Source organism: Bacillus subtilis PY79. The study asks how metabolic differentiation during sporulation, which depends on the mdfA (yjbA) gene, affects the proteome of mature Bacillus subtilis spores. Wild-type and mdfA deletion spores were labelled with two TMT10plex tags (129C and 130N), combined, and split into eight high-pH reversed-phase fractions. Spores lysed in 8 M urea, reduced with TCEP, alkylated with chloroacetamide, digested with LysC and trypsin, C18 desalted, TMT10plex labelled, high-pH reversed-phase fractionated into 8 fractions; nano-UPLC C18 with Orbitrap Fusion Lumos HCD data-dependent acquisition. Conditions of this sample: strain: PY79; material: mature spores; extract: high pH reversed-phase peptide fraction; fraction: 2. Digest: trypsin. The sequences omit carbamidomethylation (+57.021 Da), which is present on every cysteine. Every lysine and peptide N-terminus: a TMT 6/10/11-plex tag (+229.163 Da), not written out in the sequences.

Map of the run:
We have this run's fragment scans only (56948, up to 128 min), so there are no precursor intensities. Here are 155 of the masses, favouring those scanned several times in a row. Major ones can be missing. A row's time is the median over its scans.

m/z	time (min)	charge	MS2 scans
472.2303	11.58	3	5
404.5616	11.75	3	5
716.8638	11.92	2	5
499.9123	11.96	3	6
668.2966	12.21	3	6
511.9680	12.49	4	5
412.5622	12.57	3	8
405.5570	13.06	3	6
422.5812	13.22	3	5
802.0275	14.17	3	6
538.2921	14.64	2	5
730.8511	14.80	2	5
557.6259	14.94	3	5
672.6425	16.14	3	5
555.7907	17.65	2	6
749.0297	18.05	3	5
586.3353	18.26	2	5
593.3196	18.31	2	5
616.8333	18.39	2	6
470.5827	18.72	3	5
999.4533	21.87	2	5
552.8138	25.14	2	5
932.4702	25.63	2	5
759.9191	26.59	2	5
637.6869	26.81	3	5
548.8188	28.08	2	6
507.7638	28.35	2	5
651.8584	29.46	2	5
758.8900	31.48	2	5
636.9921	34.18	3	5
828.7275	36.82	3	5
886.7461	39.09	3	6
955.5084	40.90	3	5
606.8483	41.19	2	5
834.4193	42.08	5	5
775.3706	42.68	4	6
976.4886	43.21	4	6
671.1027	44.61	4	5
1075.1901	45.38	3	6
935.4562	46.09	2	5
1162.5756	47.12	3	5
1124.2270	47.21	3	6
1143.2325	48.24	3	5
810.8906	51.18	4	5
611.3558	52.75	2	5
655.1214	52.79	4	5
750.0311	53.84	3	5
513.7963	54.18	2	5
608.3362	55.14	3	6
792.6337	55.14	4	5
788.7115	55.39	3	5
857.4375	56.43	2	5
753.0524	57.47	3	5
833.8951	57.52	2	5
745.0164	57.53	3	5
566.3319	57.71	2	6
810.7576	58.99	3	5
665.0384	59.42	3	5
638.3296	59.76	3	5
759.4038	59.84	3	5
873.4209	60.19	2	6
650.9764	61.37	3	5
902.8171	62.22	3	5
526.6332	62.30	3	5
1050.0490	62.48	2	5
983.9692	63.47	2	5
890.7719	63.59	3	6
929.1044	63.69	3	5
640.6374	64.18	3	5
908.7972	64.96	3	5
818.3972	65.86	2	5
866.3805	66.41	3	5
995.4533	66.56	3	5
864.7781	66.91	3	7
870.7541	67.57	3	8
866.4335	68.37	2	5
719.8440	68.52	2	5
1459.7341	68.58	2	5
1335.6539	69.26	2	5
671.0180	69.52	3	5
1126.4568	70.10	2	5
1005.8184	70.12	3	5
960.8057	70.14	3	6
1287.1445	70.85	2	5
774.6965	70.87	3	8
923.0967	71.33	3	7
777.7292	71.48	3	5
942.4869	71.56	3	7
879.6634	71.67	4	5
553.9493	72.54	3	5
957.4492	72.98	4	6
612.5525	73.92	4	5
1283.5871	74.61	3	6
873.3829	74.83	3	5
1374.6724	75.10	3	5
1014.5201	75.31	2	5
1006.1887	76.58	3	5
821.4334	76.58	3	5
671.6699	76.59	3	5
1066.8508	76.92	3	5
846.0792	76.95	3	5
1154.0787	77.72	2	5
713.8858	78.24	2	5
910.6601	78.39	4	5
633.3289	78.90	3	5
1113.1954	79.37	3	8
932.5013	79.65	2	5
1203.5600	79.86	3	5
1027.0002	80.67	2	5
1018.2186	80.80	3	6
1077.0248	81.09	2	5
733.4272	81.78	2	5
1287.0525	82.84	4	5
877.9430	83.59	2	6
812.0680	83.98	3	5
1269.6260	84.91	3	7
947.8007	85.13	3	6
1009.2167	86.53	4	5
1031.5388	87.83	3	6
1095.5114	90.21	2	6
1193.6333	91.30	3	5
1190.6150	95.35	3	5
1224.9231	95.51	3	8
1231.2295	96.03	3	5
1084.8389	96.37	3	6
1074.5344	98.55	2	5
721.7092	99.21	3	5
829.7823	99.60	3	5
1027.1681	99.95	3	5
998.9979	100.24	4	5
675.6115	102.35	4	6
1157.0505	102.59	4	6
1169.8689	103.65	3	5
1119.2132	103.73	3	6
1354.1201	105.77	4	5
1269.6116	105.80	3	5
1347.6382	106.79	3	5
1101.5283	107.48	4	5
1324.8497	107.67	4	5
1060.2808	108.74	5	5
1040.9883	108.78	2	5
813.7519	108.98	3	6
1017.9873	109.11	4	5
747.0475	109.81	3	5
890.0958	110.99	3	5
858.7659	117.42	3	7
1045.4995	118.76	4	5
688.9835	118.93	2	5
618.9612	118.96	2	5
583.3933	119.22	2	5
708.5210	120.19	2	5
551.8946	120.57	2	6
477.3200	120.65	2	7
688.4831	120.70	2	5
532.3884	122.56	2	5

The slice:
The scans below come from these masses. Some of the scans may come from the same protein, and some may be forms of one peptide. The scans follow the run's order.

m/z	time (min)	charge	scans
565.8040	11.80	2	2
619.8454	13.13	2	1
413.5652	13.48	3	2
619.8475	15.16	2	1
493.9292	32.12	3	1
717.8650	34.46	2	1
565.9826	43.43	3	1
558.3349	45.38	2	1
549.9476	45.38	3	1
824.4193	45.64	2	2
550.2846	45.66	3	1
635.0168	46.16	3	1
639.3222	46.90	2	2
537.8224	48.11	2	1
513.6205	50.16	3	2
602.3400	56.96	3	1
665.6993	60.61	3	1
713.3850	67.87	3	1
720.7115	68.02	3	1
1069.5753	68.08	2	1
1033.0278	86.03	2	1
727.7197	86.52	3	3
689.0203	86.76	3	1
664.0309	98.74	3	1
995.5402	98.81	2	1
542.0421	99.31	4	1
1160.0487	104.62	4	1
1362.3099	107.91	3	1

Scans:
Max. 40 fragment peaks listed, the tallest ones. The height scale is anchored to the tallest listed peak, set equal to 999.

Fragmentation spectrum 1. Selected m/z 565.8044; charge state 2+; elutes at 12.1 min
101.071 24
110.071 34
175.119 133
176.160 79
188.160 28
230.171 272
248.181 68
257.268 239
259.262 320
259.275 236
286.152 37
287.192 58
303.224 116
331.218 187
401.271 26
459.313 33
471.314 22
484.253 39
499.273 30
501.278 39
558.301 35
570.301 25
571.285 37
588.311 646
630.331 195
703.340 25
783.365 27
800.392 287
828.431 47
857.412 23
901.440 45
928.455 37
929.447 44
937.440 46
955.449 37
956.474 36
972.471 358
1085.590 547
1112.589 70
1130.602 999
Likeliest peptide: TPDSPTQR [99%]
Peak labels: imm. Q at 101.071 | y1 at 175.119 | intact tag at 230.171 | y2-NH3 at 286.152 | a1 at 303.224 | b1 at 331.218 | y4-NH3 at 484.253 | y4 at 501.278 | y5-H2O at 570.301 | y5-NH3 at 571.285 | y5 at 588.311 | b4 at 630.331 | y6 at 703.340 | y7-NH3 at 783.365 | y7 at 800.392 | b6 at 828.431 | prec at 1130.602

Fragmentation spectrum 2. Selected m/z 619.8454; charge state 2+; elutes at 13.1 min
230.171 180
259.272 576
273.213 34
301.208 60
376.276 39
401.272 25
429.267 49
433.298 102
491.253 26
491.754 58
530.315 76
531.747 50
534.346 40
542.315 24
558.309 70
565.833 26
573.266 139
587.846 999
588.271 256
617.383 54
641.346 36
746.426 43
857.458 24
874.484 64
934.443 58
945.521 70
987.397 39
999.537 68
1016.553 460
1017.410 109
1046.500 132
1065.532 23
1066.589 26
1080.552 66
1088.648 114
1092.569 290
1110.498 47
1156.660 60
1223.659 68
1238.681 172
Likeliest peptide: AQEM[Oxidation]TGK [90%]
Peak labels: intact tag at 230.171 | a1 at 273.213 | b1 at 301.208 | y1 at 376.276 | a2 at 401.272 | b2 at 429.267 | y2 at 433.298 | a3 at 530.315 | y3 at 534.346 | b3 at 558.309 | prec-CH4SO(2+) at 587.846 | y4-CH4SO at 617.383 | b4-CH4SO at 641.346 | y5-CH4SO at 746.426 | y6-CH4SO at 874.484 | prec at 1238.681

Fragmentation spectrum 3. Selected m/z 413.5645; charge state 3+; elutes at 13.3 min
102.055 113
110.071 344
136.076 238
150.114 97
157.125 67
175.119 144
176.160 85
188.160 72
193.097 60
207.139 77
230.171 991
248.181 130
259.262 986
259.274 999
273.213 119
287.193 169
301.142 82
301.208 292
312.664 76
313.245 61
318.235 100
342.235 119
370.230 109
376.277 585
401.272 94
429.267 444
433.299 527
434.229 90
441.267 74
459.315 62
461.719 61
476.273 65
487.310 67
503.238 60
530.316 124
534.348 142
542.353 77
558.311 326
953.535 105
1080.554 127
The same neutral mass as scan 2, in a different charge state and at about the same time. The peaks in common include that scan's b1, b2, b3, y1, y2 and y3.
Likeliest peptide: AQEM[Oxidation]TGK [99%]
Peak labels: imm. E at 102.055 | intact tag at 230.171 | a1 at 273.213 | b1 at 301.208 | y1 at 376.277 | a2 at 401.272 | b2 at 429.267 | y2 at 433.299 | a3 at 530.316 | y3 at 534.348 | b3 at 558.311

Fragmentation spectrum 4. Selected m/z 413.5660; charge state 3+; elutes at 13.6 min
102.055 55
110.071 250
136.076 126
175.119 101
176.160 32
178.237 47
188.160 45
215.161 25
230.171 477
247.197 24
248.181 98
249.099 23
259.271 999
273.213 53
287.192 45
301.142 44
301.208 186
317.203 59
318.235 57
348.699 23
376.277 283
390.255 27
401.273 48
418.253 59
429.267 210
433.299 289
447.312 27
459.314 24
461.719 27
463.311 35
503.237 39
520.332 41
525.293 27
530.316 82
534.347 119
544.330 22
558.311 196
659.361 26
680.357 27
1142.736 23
The same neutral mass as scan 2, at another charge and at about the same time. The peaks in common include scan 2's b1, b2, b3, y1, y2 and y3.
Likeliest peptide: AQEM[Oxidation]TGK [99%]
Peak labels: imm. E at 102.055 | intact tag at 230.171 | a1 at 273.213 | b1 at 301.208 | y1 at 376.277 | a2 at 401.273 | b2 at 429.267 | y2 at 433.299 | a3 at 530.316 | y3 at 534.347 | b3 at 558.311

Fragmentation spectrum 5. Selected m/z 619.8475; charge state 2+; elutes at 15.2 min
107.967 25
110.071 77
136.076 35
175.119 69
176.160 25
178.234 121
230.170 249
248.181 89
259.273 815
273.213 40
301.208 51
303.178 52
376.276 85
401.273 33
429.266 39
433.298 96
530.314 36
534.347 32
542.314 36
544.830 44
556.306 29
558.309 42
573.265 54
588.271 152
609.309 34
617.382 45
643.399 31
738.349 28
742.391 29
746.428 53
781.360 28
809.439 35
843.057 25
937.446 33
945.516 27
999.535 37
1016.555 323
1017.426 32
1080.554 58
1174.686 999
The same precursor as scan 2, but 2 min later. The peaks in common include that scan's b1, b2, b3, y1, y2 and y3.
Likeliest peptide: AQEM[Oxidation]TGK [90%]
Peak labels: intact tag at 230.170 | a1 at 273.213 | b1 at 301.208 | y1 at 376.276 | a2 at 401.273 | b2 at 429.266 | y2 at 433.298 | a3 at 530.314 | y3 at 534.347 | b3 at 558.309 | y4-CH4SO at 617.382 | b5-CH4SO at 742.391 | y5-CH4SO at 746.428

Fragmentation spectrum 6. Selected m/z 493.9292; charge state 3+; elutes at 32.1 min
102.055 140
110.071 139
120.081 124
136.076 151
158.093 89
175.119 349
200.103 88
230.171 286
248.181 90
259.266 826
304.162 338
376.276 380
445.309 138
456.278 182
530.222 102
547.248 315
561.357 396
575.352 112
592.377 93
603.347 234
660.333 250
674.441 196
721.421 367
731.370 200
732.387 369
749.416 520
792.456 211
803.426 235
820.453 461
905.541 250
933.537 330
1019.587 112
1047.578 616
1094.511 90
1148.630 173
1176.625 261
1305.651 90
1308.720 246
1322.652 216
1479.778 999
Likeliest peptide: RSFEALNEER [99%]
Peak labels: imm. E at 102.055 | imm. F at 120.081 | y1-NH3 at 158.093 | y1 at 175.119 | intact tag at 230.171 | y2 at 304.162 | a2 at 445.309 | b2-NH3 at 456.278 | y4-NH3 at 530.222 | y4 at 547.248 | a3 at 592.377 | b3-NH3 at 603.347 | y5 at 660.333 | a4 at 721.421 | y6 at 731.370 | b4-NH3 at 732.387 | b4 at 749.416 | a5 at 792.456 | b5-NH3 at 803.426 | b5 at 820.453 | a6 at 905.541 | b6 at 933.537 | a7 at 1019.587 | b7 at 1047.578 | y9 at 1094.511 | a8 at 1148.630 | b8 at 1176.625 | prec at 1479.778

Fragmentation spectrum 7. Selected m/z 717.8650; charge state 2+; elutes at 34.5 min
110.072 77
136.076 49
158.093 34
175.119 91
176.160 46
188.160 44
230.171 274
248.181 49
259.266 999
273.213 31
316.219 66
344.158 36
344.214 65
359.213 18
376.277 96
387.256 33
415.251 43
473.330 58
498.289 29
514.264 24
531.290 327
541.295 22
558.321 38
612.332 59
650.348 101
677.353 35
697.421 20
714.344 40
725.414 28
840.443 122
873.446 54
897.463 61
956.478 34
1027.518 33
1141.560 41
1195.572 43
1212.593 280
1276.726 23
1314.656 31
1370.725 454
Likeliest peptide: NAM[Oxidation]NIDGLGER [99%]
Peak labels: y1-NH3 at 158.093 | y1 at 175.119 | intact tag at 230.171 | a1 at 316.219 | y3-NH3 at 344.158 | b1 at 344.214 | a2 at 387.256 | b2 at 415.251 | b3-CH4SO at 498.289 | y5-NH3 at 514.264 | y5 at 531.290 | b4-CH4SO at 612.332 | b5-CH4SO at 725.414 | b6-CH4SO at 840.443 | y8 at 873.446 | b7-CH4SO at 897.463 | y9-CH4SO at 956.478 | y10-CH4SO at 1027.518

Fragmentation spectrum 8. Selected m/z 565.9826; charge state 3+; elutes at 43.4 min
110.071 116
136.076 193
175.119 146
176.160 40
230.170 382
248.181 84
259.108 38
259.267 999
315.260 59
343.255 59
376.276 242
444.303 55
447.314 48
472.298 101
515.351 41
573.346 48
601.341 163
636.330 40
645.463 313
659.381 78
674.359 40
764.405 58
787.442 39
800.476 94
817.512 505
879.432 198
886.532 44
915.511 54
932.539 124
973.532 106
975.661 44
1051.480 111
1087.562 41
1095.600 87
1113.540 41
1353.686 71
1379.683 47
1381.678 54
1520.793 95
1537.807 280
Likeliest peptide: LEEYN[Deamidated]GN[Deamidated]LKR [99%]
Peak labels: imm. Y at 136.076 | y1 at 175.119 | intact tag at 230.170 | a1 at 315.260 | b1 at 343.255 | a2 at 444.303 | b2 at 472.298 | y2-NH3 at 515.351 | a3 at 573.346 | b3 at 601.341 | y3 at 645.463 | b4 at 764.405 | y5 at 817.512 | b5 at 879.432 | y6-NH3 at 915.511 | y6 at 932.539 | b7 at 1051.480 | y7 at 1095.600 | y9 at 1353.686

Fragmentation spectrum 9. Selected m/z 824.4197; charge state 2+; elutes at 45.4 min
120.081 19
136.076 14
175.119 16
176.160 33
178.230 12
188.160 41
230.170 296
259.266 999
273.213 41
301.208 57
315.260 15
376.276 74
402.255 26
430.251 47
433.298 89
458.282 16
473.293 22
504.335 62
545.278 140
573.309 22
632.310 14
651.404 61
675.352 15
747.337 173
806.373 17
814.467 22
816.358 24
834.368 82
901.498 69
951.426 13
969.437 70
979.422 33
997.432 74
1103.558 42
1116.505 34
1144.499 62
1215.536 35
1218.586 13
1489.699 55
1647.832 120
Likeliest peptide: AEDSDSYFAGK [99%]
Peak labels: imm. F at 120.081 | imm. Y at 136.076 | intact tag at 230.170 | a1 at 273.213 | b1 at 301.208 | y1 at 376.276 | a2 at 402.255 | b2 at 430.251 | y2 at 433.298 | y3 at 504.335 | b3 at 545.278 | b4 at 632.310 | y4 at 651.404 | b5 at 747.337 | a6 at 806.373 | y5 at 814.467 | b6-H2O at 816.358 | b6 at 834.368 | y6 at 901.498 | a7 at 969.437 | b7-H2O at 979.422 | b7 at 997.432 | y8 at 1103.558 | a8 at 1116.505 | b8 at 1144.499 | b9 at 1215.536 | y9 at 1218.586 | prec at 1647.832

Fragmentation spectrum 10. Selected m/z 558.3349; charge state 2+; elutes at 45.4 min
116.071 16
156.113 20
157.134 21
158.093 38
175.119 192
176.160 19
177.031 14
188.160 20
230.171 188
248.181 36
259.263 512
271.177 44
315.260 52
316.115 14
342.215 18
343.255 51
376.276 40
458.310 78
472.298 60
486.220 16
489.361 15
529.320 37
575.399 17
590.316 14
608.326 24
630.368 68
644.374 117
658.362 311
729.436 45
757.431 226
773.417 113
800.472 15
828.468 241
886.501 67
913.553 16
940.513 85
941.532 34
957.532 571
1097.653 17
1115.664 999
Likeliest peptide: IEGEVALR [99%]
Peak labels: y1-NH3 at 158.093 | y1 at 175.119 | intact tag at 230.171 | y2-NH3 at 271.177 | a1 at 315.260 | int. EGE at 316.115 | y3-NH3 at 342.215 | b1 at 343.255 | y4 at 458.310 | b2 at 472.298 | b3 at 529.320 | a4 at 630.368 | y6 at 644.374 | b4 at 658.362 | a5 at 729.436 | b5 at 757.431 | y7 at 773.417 | a6 at 800.472 | b6 at 828.468 | prec at 1115.664

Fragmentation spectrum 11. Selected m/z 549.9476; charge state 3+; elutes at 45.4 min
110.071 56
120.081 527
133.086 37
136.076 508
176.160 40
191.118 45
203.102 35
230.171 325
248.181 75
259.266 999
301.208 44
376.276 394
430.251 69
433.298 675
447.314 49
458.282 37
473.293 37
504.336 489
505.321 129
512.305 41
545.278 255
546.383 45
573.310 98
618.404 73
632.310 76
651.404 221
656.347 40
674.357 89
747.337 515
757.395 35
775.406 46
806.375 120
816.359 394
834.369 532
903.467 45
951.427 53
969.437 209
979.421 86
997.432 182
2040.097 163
Same neutral mass as scan 9, at another charge and at about the same time. Recurring here: that scan's b4, b5, b6, b7, y1, y2, y3 and y4.
Likeliest peptide: AEDSDSYFAGK [99%]
Peak labels: imm. F at 120.081 | imm. Y at 136.076 | intact tag at 230.171 | b1 at 301.208 | y1 at 376.276 | b2 at 430.251 | y2 at 433.298 | y3 at 504.336 | b3 at 545.278 | b4 at 632.310 | y4 at 651.404 | b5 at 747.337 | a6 at 806.375 | b6-H2O at 816.359 | b6 at 834.369 | a7 at 969.437 | b7-H2O at 979.421 | b7 at 997.432
Probable co-eluting peptide: LDDTTQQIEK (3+), giving b2 at 458.282 | y2 at 505.321 | b3 at 573.310 | y3 at 618.404 | b4 at 674.357 | b5 at 775.406 | b6 at 903.467

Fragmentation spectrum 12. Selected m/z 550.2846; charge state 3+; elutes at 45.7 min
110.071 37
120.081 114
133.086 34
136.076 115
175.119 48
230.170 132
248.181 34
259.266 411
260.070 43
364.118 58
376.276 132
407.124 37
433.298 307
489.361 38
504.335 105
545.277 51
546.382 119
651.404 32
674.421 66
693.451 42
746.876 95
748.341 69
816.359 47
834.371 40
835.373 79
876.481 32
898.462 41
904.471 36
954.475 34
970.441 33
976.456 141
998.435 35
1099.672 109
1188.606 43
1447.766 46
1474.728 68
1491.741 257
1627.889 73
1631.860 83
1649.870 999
Likeliest peptide: AEDSDSYFAGK selected as M+1 [99%]
Peak labels: imm. F at 120.081 | imm. Y at 136.076 | intact tag at 230.170 | y1 at 376.276 | y2 at 433.298 | y3 at 504.335 | b3 at 545.277 | y4 at 651.404 | b6-H2O at 816.359 | b6 at 834.371 | b6 M+1 at 835.373

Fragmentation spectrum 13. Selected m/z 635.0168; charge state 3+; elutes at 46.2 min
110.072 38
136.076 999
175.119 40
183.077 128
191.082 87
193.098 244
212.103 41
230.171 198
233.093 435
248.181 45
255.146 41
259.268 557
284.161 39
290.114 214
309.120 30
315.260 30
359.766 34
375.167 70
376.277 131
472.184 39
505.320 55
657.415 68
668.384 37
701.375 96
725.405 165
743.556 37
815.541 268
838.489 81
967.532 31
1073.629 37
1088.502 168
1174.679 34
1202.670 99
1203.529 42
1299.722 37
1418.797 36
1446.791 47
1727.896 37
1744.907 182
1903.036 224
Likeliest peptide: IKN[Deamidated]EEEPFANPR [99%]
Peak labels: y1 at 175.119 | intact tag at 230.171 | y2-NH3 at 255.146 | a1 at 315.260 | y6 at 701.375 | b3 at 815.541 | b5 at 1073.629 | y9 at 1088.502 | a6 at 1174.679 | b6 at 1202.670 | y10 at 1203.529 | b7 at 1299.722 | a8 at 1418.797 | b8 at 1446.791 | prec at 1903.036

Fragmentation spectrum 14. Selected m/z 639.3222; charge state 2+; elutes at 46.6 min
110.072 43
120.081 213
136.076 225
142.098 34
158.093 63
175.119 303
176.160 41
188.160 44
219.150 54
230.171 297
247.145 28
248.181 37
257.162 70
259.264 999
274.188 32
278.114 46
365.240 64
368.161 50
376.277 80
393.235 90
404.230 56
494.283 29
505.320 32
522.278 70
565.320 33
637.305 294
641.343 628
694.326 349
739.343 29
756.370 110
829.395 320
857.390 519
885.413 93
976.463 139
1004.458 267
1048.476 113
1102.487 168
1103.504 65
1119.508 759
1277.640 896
Likeliest peptide: YEDGYFVR [99%]
Peak labels: imm. F at 120.081 | imm. Y at 136.076 | y1-NH3 at 158.093 | y1 at 175.119 | int. FV-CO at 219.150 | intact tag at 230.171 | int. FV at 247.145 | y2-NH3 at 257.162 | y2 at 274.188 | a1 at 365.240 | int. GYF at 368.161 | b1 at 393.235 | y3-NH3 at 404.230 | a2 at 494.283 | b2 at 522.278 | b3 at 637.305 | y5 at 641.343 | b4 at 694.326 | y6-NH3 at 739.343 | y6 at 756.370 | a5 at 829.395 | b5 at 857.390 | y7 at 885.413 | a6 at 976.463 | b6 at 1004.458 | prec at 1277.640

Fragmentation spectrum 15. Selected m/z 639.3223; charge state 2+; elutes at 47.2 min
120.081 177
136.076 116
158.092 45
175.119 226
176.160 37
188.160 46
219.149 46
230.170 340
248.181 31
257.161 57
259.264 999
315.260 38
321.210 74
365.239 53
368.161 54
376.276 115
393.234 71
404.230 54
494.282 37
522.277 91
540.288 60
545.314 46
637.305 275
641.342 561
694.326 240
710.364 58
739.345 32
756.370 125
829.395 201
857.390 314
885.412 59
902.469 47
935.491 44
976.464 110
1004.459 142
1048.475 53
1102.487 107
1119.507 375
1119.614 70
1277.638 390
Same precursor as scan 14. Shared peaks include that scan's b3, b4, b5, b6, y1, y5, y6 and y7.
Likeliest peptide: YEDGYFVR [99%]
Peak labels: imm. F at 120.081 | imm. Y at 136.076 | y1-NH3 at 158.092 | y1 at 175.119 | intact tag at 230.170 | y2-NH3 at 257.161 | a1 at 365.239 | int. GYF at 368.161 | b1 at 393.234 | y3-NH3 at 404.230 | a2 at 494.282 | b2 at 522.277 | b3 at 637.305 | y5 at 641.342 | b4 at 694.326 | y6-NH3 at 739.345 | y6 at 756.370 | a5 at 829.395 | b5 at 857.390 | y7 at 885.412 | a6 at 976.464 | b6 at 1004.459 | prec at 1277.638

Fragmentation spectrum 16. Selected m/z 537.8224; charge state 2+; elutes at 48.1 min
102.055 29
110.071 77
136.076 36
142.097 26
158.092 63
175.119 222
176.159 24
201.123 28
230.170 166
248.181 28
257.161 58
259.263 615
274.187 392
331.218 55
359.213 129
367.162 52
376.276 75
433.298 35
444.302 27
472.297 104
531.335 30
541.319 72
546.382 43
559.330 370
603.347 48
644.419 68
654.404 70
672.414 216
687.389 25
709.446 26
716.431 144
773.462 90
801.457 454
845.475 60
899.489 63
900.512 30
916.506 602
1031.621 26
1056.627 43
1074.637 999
Likeliest peptide: ELSIEVR [99%]
Peak labels: imm. E at 102.055 | y1-NH3 at 158.092 | y1 at 175.119 | int. LS at 201.123 | intact tag at 230.170 | y2-NH3 at 257.161 | y2 at 274.187 | a1 at 331.218 | b1 at 359.213 | a2 at 444.302 | b2 at 472.297 | a3 at 531.335 | b3-H2O at 541.319 | b3 at 559.330 | y5 at 603.347 | a4 at 644.419 | b4-H2O at 654.404 | b4 at 672.414 | y6 at 716.431 | a5 at 773.462 | b5 at 801.457 | prec at 1074.637

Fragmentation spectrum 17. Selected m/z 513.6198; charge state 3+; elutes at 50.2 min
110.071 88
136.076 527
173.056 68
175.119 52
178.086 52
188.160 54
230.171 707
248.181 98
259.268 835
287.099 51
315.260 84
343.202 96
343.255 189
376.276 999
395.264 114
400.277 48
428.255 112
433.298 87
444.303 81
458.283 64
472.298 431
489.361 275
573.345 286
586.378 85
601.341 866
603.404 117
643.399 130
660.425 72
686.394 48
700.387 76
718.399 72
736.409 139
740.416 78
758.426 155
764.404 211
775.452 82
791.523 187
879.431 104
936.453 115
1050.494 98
Compared with scan 8, this peptide measures about 157.09 Da lighter. Shared peaks include that scan's b1, b2, b3, b4 and b5. Shifted by that mass: that scan's y5 to 660.425 (y4 here), y6 to 775.452 (y5 here).
Likeliest peptide: LEEYN[Deamidated]GNLK [99%]
Peak labels: imm. Y at 136.076 | int. N[Deamidated]G at 173.056 | intact tag at 230.171 | int. N[Deamidated]GN at 287.099 | a1 at 315.260 | b1 at 343.255 | y1 at 376.276 | a2 at 444.303 | b2 at 472.298 | y2 at 489.361 | a3 at 573.345 | y3-NH3 at 586.378 | b3 at 601.341 | y3 at 603.404 | y4-NH3 at 643.399 | y4 at 660.425 | a4 at 736.409 | y5-NH3 at 758.426 | b4 at 764.404 | y5 at 775.452 | b5 at 879.431 | b6 at 936.453 | b7 at 1050.494

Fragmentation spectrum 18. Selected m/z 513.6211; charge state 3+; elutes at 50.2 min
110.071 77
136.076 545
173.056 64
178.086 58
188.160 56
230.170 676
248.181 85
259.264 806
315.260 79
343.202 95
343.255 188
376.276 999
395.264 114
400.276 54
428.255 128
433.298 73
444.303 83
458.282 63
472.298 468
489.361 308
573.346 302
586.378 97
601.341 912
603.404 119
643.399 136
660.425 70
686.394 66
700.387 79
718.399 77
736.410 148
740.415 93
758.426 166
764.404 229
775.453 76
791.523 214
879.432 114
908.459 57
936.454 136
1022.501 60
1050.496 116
The same precursor as scan 17 and at about the same time. Recurring here: scan 17's b5, b6, b7, y1, y2, y3, y4 and y5.
Likeliest peptide: LEEYN[Deamidated]GNLK [99%]
Peak labels: imm. Y at 136.076 | int. N[Deamidated]G at 173.056 | intact tag at 230.170 | a1 at 315.260 | b1 at 343.255 | y1 at 376.276 | a2 at 444.303 | b2 at 472.298 | y2 at 489.361 | a3 at 573.346 | y3-NH3 at 586.378 | b3 at 601.341 | y3 at 603.404 | y4-NH3 at 643.399 | y4 at 660.425 | a4 at 736.410 | y5-NH3 at 758.426 | b4 at 764.404 | y5 at 775.453 | b5 at 879.432 | a6 at 908.459 | b6 at 936.454 | a7 at 1022.501 | b7 at 1050.496

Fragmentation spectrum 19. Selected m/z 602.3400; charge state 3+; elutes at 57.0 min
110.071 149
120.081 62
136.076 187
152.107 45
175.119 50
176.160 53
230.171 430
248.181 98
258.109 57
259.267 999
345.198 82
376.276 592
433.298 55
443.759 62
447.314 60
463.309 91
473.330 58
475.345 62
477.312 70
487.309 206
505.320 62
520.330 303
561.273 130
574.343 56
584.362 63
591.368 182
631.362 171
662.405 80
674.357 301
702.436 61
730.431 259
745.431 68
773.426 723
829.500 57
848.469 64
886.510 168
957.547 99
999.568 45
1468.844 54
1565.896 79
Likeliest peptide: N[Deamidated]TDLVIAGEAAGSK [99%]
Peak labels: intact tag at 230.171 | int. AGE at 258.109 | b1 at 345.198 | y1 at 376.276 | y2 at 463.309 | y3 at 520.330 | b3 at 561.273 | y4-NH3 at 574.343 | y4 at 591.368 | y5 at 662.405 | b4 at 674.357 | a5 at 745.431 | b5 at 773.426 | y7 at 848.469 | b6 at 886.510 | b7 at 957.547

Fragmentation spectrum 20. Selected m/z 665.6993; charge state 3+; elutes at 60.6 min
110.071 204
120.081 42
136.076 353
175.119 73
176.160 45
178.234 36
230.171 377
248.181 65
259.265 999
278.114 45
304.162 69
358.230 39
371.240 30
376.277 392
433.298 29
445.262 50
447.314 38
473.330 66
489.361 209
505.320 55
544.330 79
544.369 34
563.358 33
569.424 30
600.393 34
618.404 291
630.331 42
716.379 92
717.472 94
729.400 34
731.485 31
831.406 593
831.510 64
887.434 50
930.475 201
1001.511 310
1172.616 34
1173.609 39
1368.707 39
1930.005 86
Likeliest peptide: QSVGDDVAYNVELK [99%]
Peak labels: imm. Y at 136.076 | intact tag at 230.171 | int. YN at 278.114 | b1 at 358.230 | y1 at 376.277 | b2 at 445.262 | y2 at 489.361 | b3 at 544.330 | y3-H2O at 600.393 | y3 at 618.404 | b5 at 716.379 | y4 at 717.472 | b6 at 831.406 | y5 at 831.510 | b7 at 930.475 | b8 at 1001.511

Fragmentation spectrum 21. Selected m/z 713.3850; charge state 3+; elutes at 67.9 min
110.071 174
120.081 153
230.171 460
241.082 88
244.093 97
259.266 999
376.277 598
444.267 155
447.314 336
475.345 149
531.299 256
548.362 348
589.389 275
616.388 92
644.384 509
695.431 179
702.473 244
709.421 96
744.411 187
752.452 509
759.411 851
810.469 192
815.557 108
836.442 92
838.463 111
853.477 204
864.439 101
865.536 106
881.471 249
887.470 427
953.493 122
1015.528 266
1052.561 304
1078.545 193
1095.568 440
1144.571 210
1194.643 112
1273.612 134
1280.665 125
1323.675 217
Likeliest peptide: VDSLDQQEELGFTAK [99%]
Peak labels: imm. F at 120.081 | intact tag at 230.171 | int. DQ at 244.093 | y1 at 376.277 | b2 at 444.267 | y2 at 447.314 | b3 at 531.299 | y3 at 548.362 | a4 at 616.388 | b4 at 644.384 | y4 at 695.431 | y5 at 752.452 | b5 at 759.411 | y6 at 865.536 | b6 at 887.470 | b7 at 1015.528 | b8 at 1144.571 | b9 at 1273.612

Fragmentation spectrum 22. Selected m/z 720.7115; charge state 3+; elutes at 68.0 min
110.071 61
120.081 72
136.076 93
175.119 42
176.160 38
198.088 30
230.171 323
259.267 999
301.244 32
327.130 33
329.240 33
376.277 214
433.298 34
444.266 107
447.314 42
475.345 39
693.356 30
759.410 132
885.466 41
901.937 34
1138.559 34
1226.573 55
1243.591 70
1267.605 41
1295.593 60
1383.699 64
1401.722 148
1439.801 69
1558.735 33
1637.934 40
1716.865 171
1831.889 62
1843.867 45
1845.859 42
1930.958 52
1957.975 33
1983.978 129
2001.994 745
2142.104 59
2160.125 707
Likeliest peptide: VDSLDQQEELGFTAK plus a sodium ion in place of a proton (+21.982 Da), site not determined [40%]; alternatively something else [60%]
Peak labels: imm. F at 120.081 | intact tag at 230.171 | a1 at 301.244 | b1 at 329.240 | y1 at 376.277 | b2 at 444.266 | y2 at 447.314 | b5 at 759.410 | a9 at 1267.605 | b9 at 1295.593 | y10-H2O at 1383.699 | y10 at 1401.722 | y13 at 1716.865 | y14 at 1831.889 | prec at 2160.125

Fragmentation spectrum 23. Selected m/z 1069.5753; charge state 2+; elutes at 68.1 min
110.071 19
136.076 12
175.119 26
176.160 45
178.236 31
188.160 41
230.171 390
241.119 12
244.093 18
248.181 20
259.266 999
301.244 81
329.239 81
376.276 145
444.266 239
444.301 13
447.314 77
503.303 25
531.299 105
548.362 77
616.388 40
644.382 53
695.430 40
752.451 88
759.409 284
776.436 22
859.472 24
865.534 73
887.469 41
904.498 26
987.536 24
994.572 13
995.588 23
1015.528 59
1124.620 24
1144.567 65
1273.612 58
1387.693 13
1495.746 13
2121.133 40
The same neutral mass as scan 21, in a different charge state and at about the same time. Shared peaks include scan 21's b8, b9, y1, y2, y3, y4, y5 and y6.
Likeliest peptide: VDSLDQQEELGFTAK [99%]
Peak labels: intact tag at 230.171 | int. DQ at 244.093 | a1 at 301.244 | b1 at 329.239 | y1 at 376.276 | b2 at 444.266 | y2 at 447.314 | a3 at 503.303 | b3 at 531.299 | y3 at 548.362 | a4 at 616.388 | b4 at 644.382 | y4 at 695.430 | y5 at 752.451 | b5 at 759.409 | a6 at 859.472 | y6 at 865.534 | b6 at 887.469 | a7 at 987.536 | y7 at 994.572 | b7 at 1015.528 | b8 at 1144.567 | b9 at 1273.612

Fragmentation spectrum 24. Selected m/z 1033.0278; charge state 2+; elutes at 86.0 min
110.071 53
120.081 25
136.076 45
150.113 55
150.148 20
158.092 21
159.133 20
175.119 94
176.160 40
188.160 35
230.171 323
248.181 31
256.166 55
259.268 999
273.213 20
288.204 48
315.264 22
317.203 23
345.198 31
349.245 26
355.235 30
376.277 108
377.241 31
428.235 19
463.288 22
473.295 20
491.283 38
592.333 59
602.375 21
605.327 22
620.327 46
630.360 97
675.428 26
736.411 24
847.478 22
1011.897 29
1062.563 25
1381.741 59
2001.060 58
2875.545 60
Likeliest peptide: FNEPM[Oxidation]LTIEDAAAEIR [90%]
Peak labels: imm. F at 120.081 | y1-NH3 at 158.092 | y1 at 175.119 | intact tag at 230.171 | y2 at 288.204 | a1 at 349.245 | b1 at 377.241 | a2 at 463.288 | b2 at 491.283 | a3 at 592.333 | b3 at 620.327 | y6 at 630.360 | y13-CH4SO at 1381.741

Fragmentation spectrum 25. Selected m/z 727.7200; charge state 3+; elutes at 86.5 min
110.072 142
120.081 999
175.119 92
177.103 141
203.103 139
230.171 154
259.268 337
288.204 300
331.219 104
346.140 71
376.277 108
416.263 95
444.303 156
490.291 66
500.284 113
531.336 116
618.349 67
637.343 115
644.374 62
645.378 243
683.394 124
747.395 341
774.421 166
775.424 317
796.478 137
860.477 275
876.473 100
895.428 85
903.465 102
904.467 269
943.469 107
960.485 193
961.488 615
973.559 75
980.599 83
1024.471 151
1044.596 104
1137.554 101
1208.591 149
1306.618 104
Likeliest peptide: LM[Oxidation]QELIAIEEEHPDLR [99%]
Peak labels: imm. H at 110.072 | y1 at 175.119 | intact tag at 230.171 | y2 at 288.204 | b2 at 490.291 | y4 at 500.284 | b3 at 618.349 | y5 at 637.343 | b4-CH4SO at 683.394 | b4 at 747.395 | b5-CH4SO at 796.478 | b5 at 860.477 | y7 at 895.428 | b6 at 973.559 | b7-CH4SO at 980.599 | y8 at 1024.471 | b7 at 1044.596 | y9 at 1137.554 | y10 at 1208.591

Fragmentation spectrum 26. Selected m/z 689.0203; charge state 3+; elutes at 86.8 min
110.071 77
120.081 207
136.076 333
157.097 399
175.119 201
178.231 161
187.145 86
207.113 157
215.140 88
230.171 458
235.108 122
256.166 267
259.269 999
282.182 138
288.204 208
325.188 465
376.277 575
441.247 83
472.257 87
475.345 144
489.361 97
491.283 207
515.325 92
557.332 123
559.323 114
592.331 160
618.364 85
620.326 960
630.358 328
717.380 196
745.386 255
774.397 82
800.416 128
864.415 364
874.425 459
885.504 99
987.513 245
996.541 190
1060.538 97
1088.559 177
The same neutral mass as scan 24, in a different charge state. Recurring here: scan 24's b2, b3, y1, y2 and y6.
Likeliest peptide: FNEPM[Oxidation]LTIEDAAAEIR [99%]
Peak labels: imm. F at 120.081 | y1 at 175.119 | int. LT-CO at 187.145 | int. LT at 215.140 | intact tag at 230.171 | y2 at 288.204 | b2 at 491.283 | y5 at 559.323 | a3 at 592.331 | b3 at 620.326 | y6 at 630.358 | b4 at 717.380 | y7 at 745.386 | b5-CH4SO at 800.416 | b5 at 864.415 | y8 at 874.425 | y9 at 987.513 | b7-H2O at 1060.538 | y10 at 1088.559

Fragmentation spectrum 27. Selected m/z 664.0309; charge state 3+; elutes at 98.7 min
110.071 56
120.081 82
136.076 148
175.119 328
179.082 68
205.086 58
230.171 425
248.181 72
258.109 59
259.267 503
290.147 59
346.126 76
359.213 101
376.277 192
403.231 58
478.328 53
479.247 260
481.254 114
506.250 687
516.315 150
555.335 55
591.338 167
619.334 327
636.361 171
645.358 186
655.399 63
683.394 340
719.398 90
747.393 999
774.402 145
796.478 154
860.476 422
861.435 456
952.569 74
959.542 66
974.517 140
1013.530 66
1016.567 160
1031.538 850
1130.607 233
Likeliest peptide: EM[Oxidation]LQLVGLSEELLDR [99%]
Peak labels: y1 at 175.119 | intact tag at 230.171 | y2 at 290.147 | int. SEE at 346.126 | b1 at 359.213 | y3 at 403.231 | y8-NH3(2+) at 479.247 | b2 at 506.250 | y4 at 516.315 | b3-CH4SO at 555.335 | a3 at 591.338 | b3 at 619.334 | y5 at 645.358 | b4-CH4SO at 683.394 | a4 at 719.398 | b4 at 747.393 | y6 at 774.402 | b5-CH4SO at 796.478 | b5 at 860.476 | y7 at 861.435 | b7-CH4SO at 952.569 | b6 at 959.542 | y8 at 974.517 | y9-H2O at 1013.530 | b7 at 1016.567 | y9 at 1031.538 | y10 at 1130.607

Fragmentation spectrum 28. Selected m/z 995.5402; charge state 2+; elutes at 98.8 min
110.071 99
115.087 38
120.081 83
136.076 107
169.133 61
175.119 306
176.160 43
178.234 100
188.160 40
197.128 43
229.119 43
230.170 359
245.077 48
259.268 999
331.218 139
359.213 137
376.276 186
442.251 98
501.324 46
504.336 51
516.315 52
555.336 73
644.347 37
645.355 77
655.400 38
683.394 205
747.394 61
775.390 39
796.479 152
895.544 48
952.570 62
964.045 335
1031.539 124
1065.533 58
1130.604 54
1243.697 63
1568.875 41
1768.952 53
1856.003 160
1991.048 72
Same neutral mass as scan 27, in a different charge state and at about the same time. Recurring here: scan 27's b1, b4, y1, y4, y5, y9 and y10.
Likeliest peptide: EM[Oxidation]LQLVGLSEELLDR [99%]
Peak labels: y1 at 175.119 | intact tag at 230.170 | a1 at 331.218 | b1 at 359.213 | b2-CH4SO at 442.251 | y4 at 516.315 | b3-CH4SO at 555.336 | y5 at 645.355 | b4-CH4SO at 683.394 | b4 at 747.394 | b5-CH4SO at 796.479 | b6-CH4SO at 895.544 | b7-CH4SO at 952.570 | y9 at 1031.539 | y10 at 1130.604 | y11 at 1243.697

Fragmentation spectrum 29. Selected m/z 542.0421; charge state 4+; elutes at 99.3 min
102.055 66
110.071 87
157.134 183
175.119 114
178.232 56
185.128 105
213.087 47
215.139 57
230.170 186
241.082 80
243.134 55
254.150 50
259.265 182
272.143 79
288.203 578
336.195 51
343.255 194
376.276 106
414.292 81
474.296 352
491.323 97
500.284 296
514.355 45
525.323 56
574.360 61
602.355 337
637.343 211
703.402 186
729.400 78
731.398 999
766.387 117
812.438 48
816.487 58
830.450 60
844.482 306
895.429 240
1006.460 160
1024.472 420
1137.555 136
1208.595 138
Against scan 25, this peptide measures about 16.00 Da lighter. The peaks in common include scan 25's y1, y2, y4, y5, y7, y8, y9 and y10. Moved by the same mass: that scan's b2 to 474.296, b3 to 602.355, b4 to 731.398, b5 to 844.482.
Likeliest peptide: LMQELIAIEEEHPDLR [99%]
Peak labels: imm. E at 102.055 | imm. H at 110.071 | int. IA-CO at 157.134 | y1 at 175.119 | int. IA at 185.128 | int. PD at 213.087 | int. EL-CO at 215.139 | intact tag at 230.170 | int. EL at 243.134 | y2 at 288.203 | b1 at 343.255 | b2 at 474.296 | y4 at 500.284 | a3 at 574.360 | b3 at 602.355 | y5 at 637.343 | a4 at 703.402 | b4 at 731.398 | y6 at 766.387 | a5 at 816.487 | b5 at 844.482 | y7 at 895.429 | y8-H2O at 1006.460 | y8 at 1024.472 | y9 at 1137.555 | y10 at 1208.595

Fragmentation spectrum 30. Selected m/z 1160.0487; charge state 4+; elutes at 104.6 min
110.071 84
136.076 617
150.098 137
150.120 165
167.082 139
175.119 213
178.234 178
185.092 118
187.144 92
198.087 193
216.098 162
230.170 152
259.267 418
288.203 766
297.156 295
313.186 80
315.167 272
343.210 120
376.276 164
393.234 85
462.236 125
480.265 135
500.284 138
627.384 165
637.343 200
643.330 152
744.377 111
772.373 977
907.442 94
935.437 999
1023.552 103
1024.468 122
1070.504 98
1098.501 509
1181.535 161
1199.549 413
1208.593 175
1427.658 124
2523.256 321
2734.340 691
Against scan 25, the neutral mass is about 2456.03 Da heavier. Shared peaks include scan 25's y1, y2, y4, y5, y8 and y10.
Likeliest peptide: YSYEYYTLDEPSVPDAEYDRLM[Oxidation]QELIAIEEEHPDLR [90%]
Peak labels: imm. H at 110.071 | imm. Y at 136.076 | int. PS-H2O at 167.082 | y1 at 175.119 | int. PS at 185.092 | intact tag at 230.170 | y2 at 288.203 | b1 at 393.234 | b2 at 480.265 | y4 at 500.284 | y5 at 637.343 | b3 at 643.330 | a4 at 744.377 | b4 at 772.373 | a5 at 907.442 | b5 at 935.437 | y8 at 1024.468 | a6 at 1070.504 | b6 at 1098.501 | b7-H2O at 1181.535 | b7 at 1199.549 | y10 at 1208.593 | b9 at 1427.658 | y23-CH4SO at 2734.340

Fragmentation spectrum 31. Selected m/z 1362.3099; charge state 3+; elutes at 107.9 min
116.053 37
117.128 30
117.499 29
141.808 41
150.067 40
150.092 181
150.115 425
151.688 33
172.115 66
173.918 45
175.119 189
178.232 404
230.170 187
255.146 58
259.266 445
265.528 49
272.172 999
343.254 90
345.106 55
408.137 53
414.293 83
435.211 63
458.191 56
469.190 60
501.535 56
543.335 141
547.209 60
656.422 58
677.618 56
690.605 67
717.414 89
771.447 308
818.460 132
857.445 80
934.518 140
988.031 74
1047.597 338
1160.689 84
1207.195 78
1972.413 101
Likeliest peptide: no peptide assigned

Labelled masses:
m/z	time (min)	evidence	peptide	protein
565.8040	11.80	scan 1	TPDSPTQR	ligA
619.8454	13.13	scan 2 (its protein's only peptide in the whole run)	AQEM[Oxidation]TGK	ytpQ (rests on one peptide)
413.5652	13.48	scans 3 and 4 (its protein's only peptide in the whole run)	AQEM[Oxidation]TGK	ytpQ (rests on one peptide)
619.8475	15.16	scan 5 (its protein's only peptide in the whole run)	AQEM[Oxidation]TGK	ytpQ (rests on one peptide)
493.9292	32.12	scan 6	RSFEALNEER	ligA
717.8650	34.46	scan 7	NAM[Oxidation]NIDGLGER	ligA
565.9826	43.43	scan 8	LEEYN[Deamidated]GN[Deamidated]LKR	clpQ
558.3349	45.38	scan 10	IEGEVALR	ligA
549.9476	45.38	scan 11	AEDSDSYFAGK	ligA
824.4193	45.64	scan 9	AEDSDSYFAGK	ligA
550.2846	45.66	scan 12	AEDSDSYFAGK selected as M+1	ligA
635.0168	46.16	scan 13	IKN[Deamidated]EEEPFANPR	ligA
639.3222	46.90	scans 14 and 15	YEDGYFVR	ligA
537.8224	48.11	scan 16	ELSIEVR	ligA
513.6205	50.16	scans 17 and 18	LEEYN[Deamidated]GNLK	clpQ
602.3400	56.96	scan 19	N[Deamidated]TDLVIAGEAAGSK	ligA
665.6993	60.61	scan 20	QSVGDDVAYNVELK	ligA
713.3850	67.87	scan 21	VDSLDQQEELGFTAK	ligA
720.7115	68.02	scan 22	VDSLDQQEELGFTAK plus a sodium ion in place of a proton (+21.982 Da), site not determined (only a guess)	ligA, if the peptide is right
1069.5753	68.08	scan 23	VDSLDQQEELGFTAK	ligA
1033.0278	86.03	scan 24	FNEPM[Oxidation]LTIEDAAAEIR	ecfAB
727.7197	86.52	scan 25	LM[Oxidation]QELIAIEEEHPDLR	ligA
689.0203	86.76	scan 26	FNEPM[Oxidation]LTIEDAAAEIR	ecfAB
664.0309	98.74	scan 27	EM[Oxidation]LQLVGLSEELLDR	ecfAB
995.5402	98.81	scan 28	EM[Oxidation]LQLVGLSEELLDR	ecfAB
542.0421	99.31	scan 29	LMQELIAIEEEHPDLR	ligA
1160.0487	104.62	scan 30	YSYEYYTLDEPSVPDAEYDRLM[Oxidation]QELIAIEEEHPDLR	ligA
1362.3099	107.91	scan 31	no label	-

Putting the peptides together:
- Scans 1, 6, 7, 9, 10, 11, 12, 13, 14, 15, 16, 19, 20, 21, 23, 25, 29 and 30: 13 peptides of DNA ligase (ligA, O31498). These scans cover residues 20-63, 102-115, 125-132, 162-168, 176-197, 287-301, 414-421, 442-452, 588-598 and 632-645 of its 668 residues. Scan 22 may belong here too.
- Scans 8, 17 and 18: 2 peptides of ATP-dependent protease subunit ClpQ (clpQ, P39070). These scans cover residues 71-80 of its 181 residues.
- Scans 24, 26, 27 and 28: 2 peptides of Energy-coupling factor transporter ATP-binding protein EcfA2 (ecfAB, P70970). These scans cover residues 114-128 and 252-267 of its 276 residues.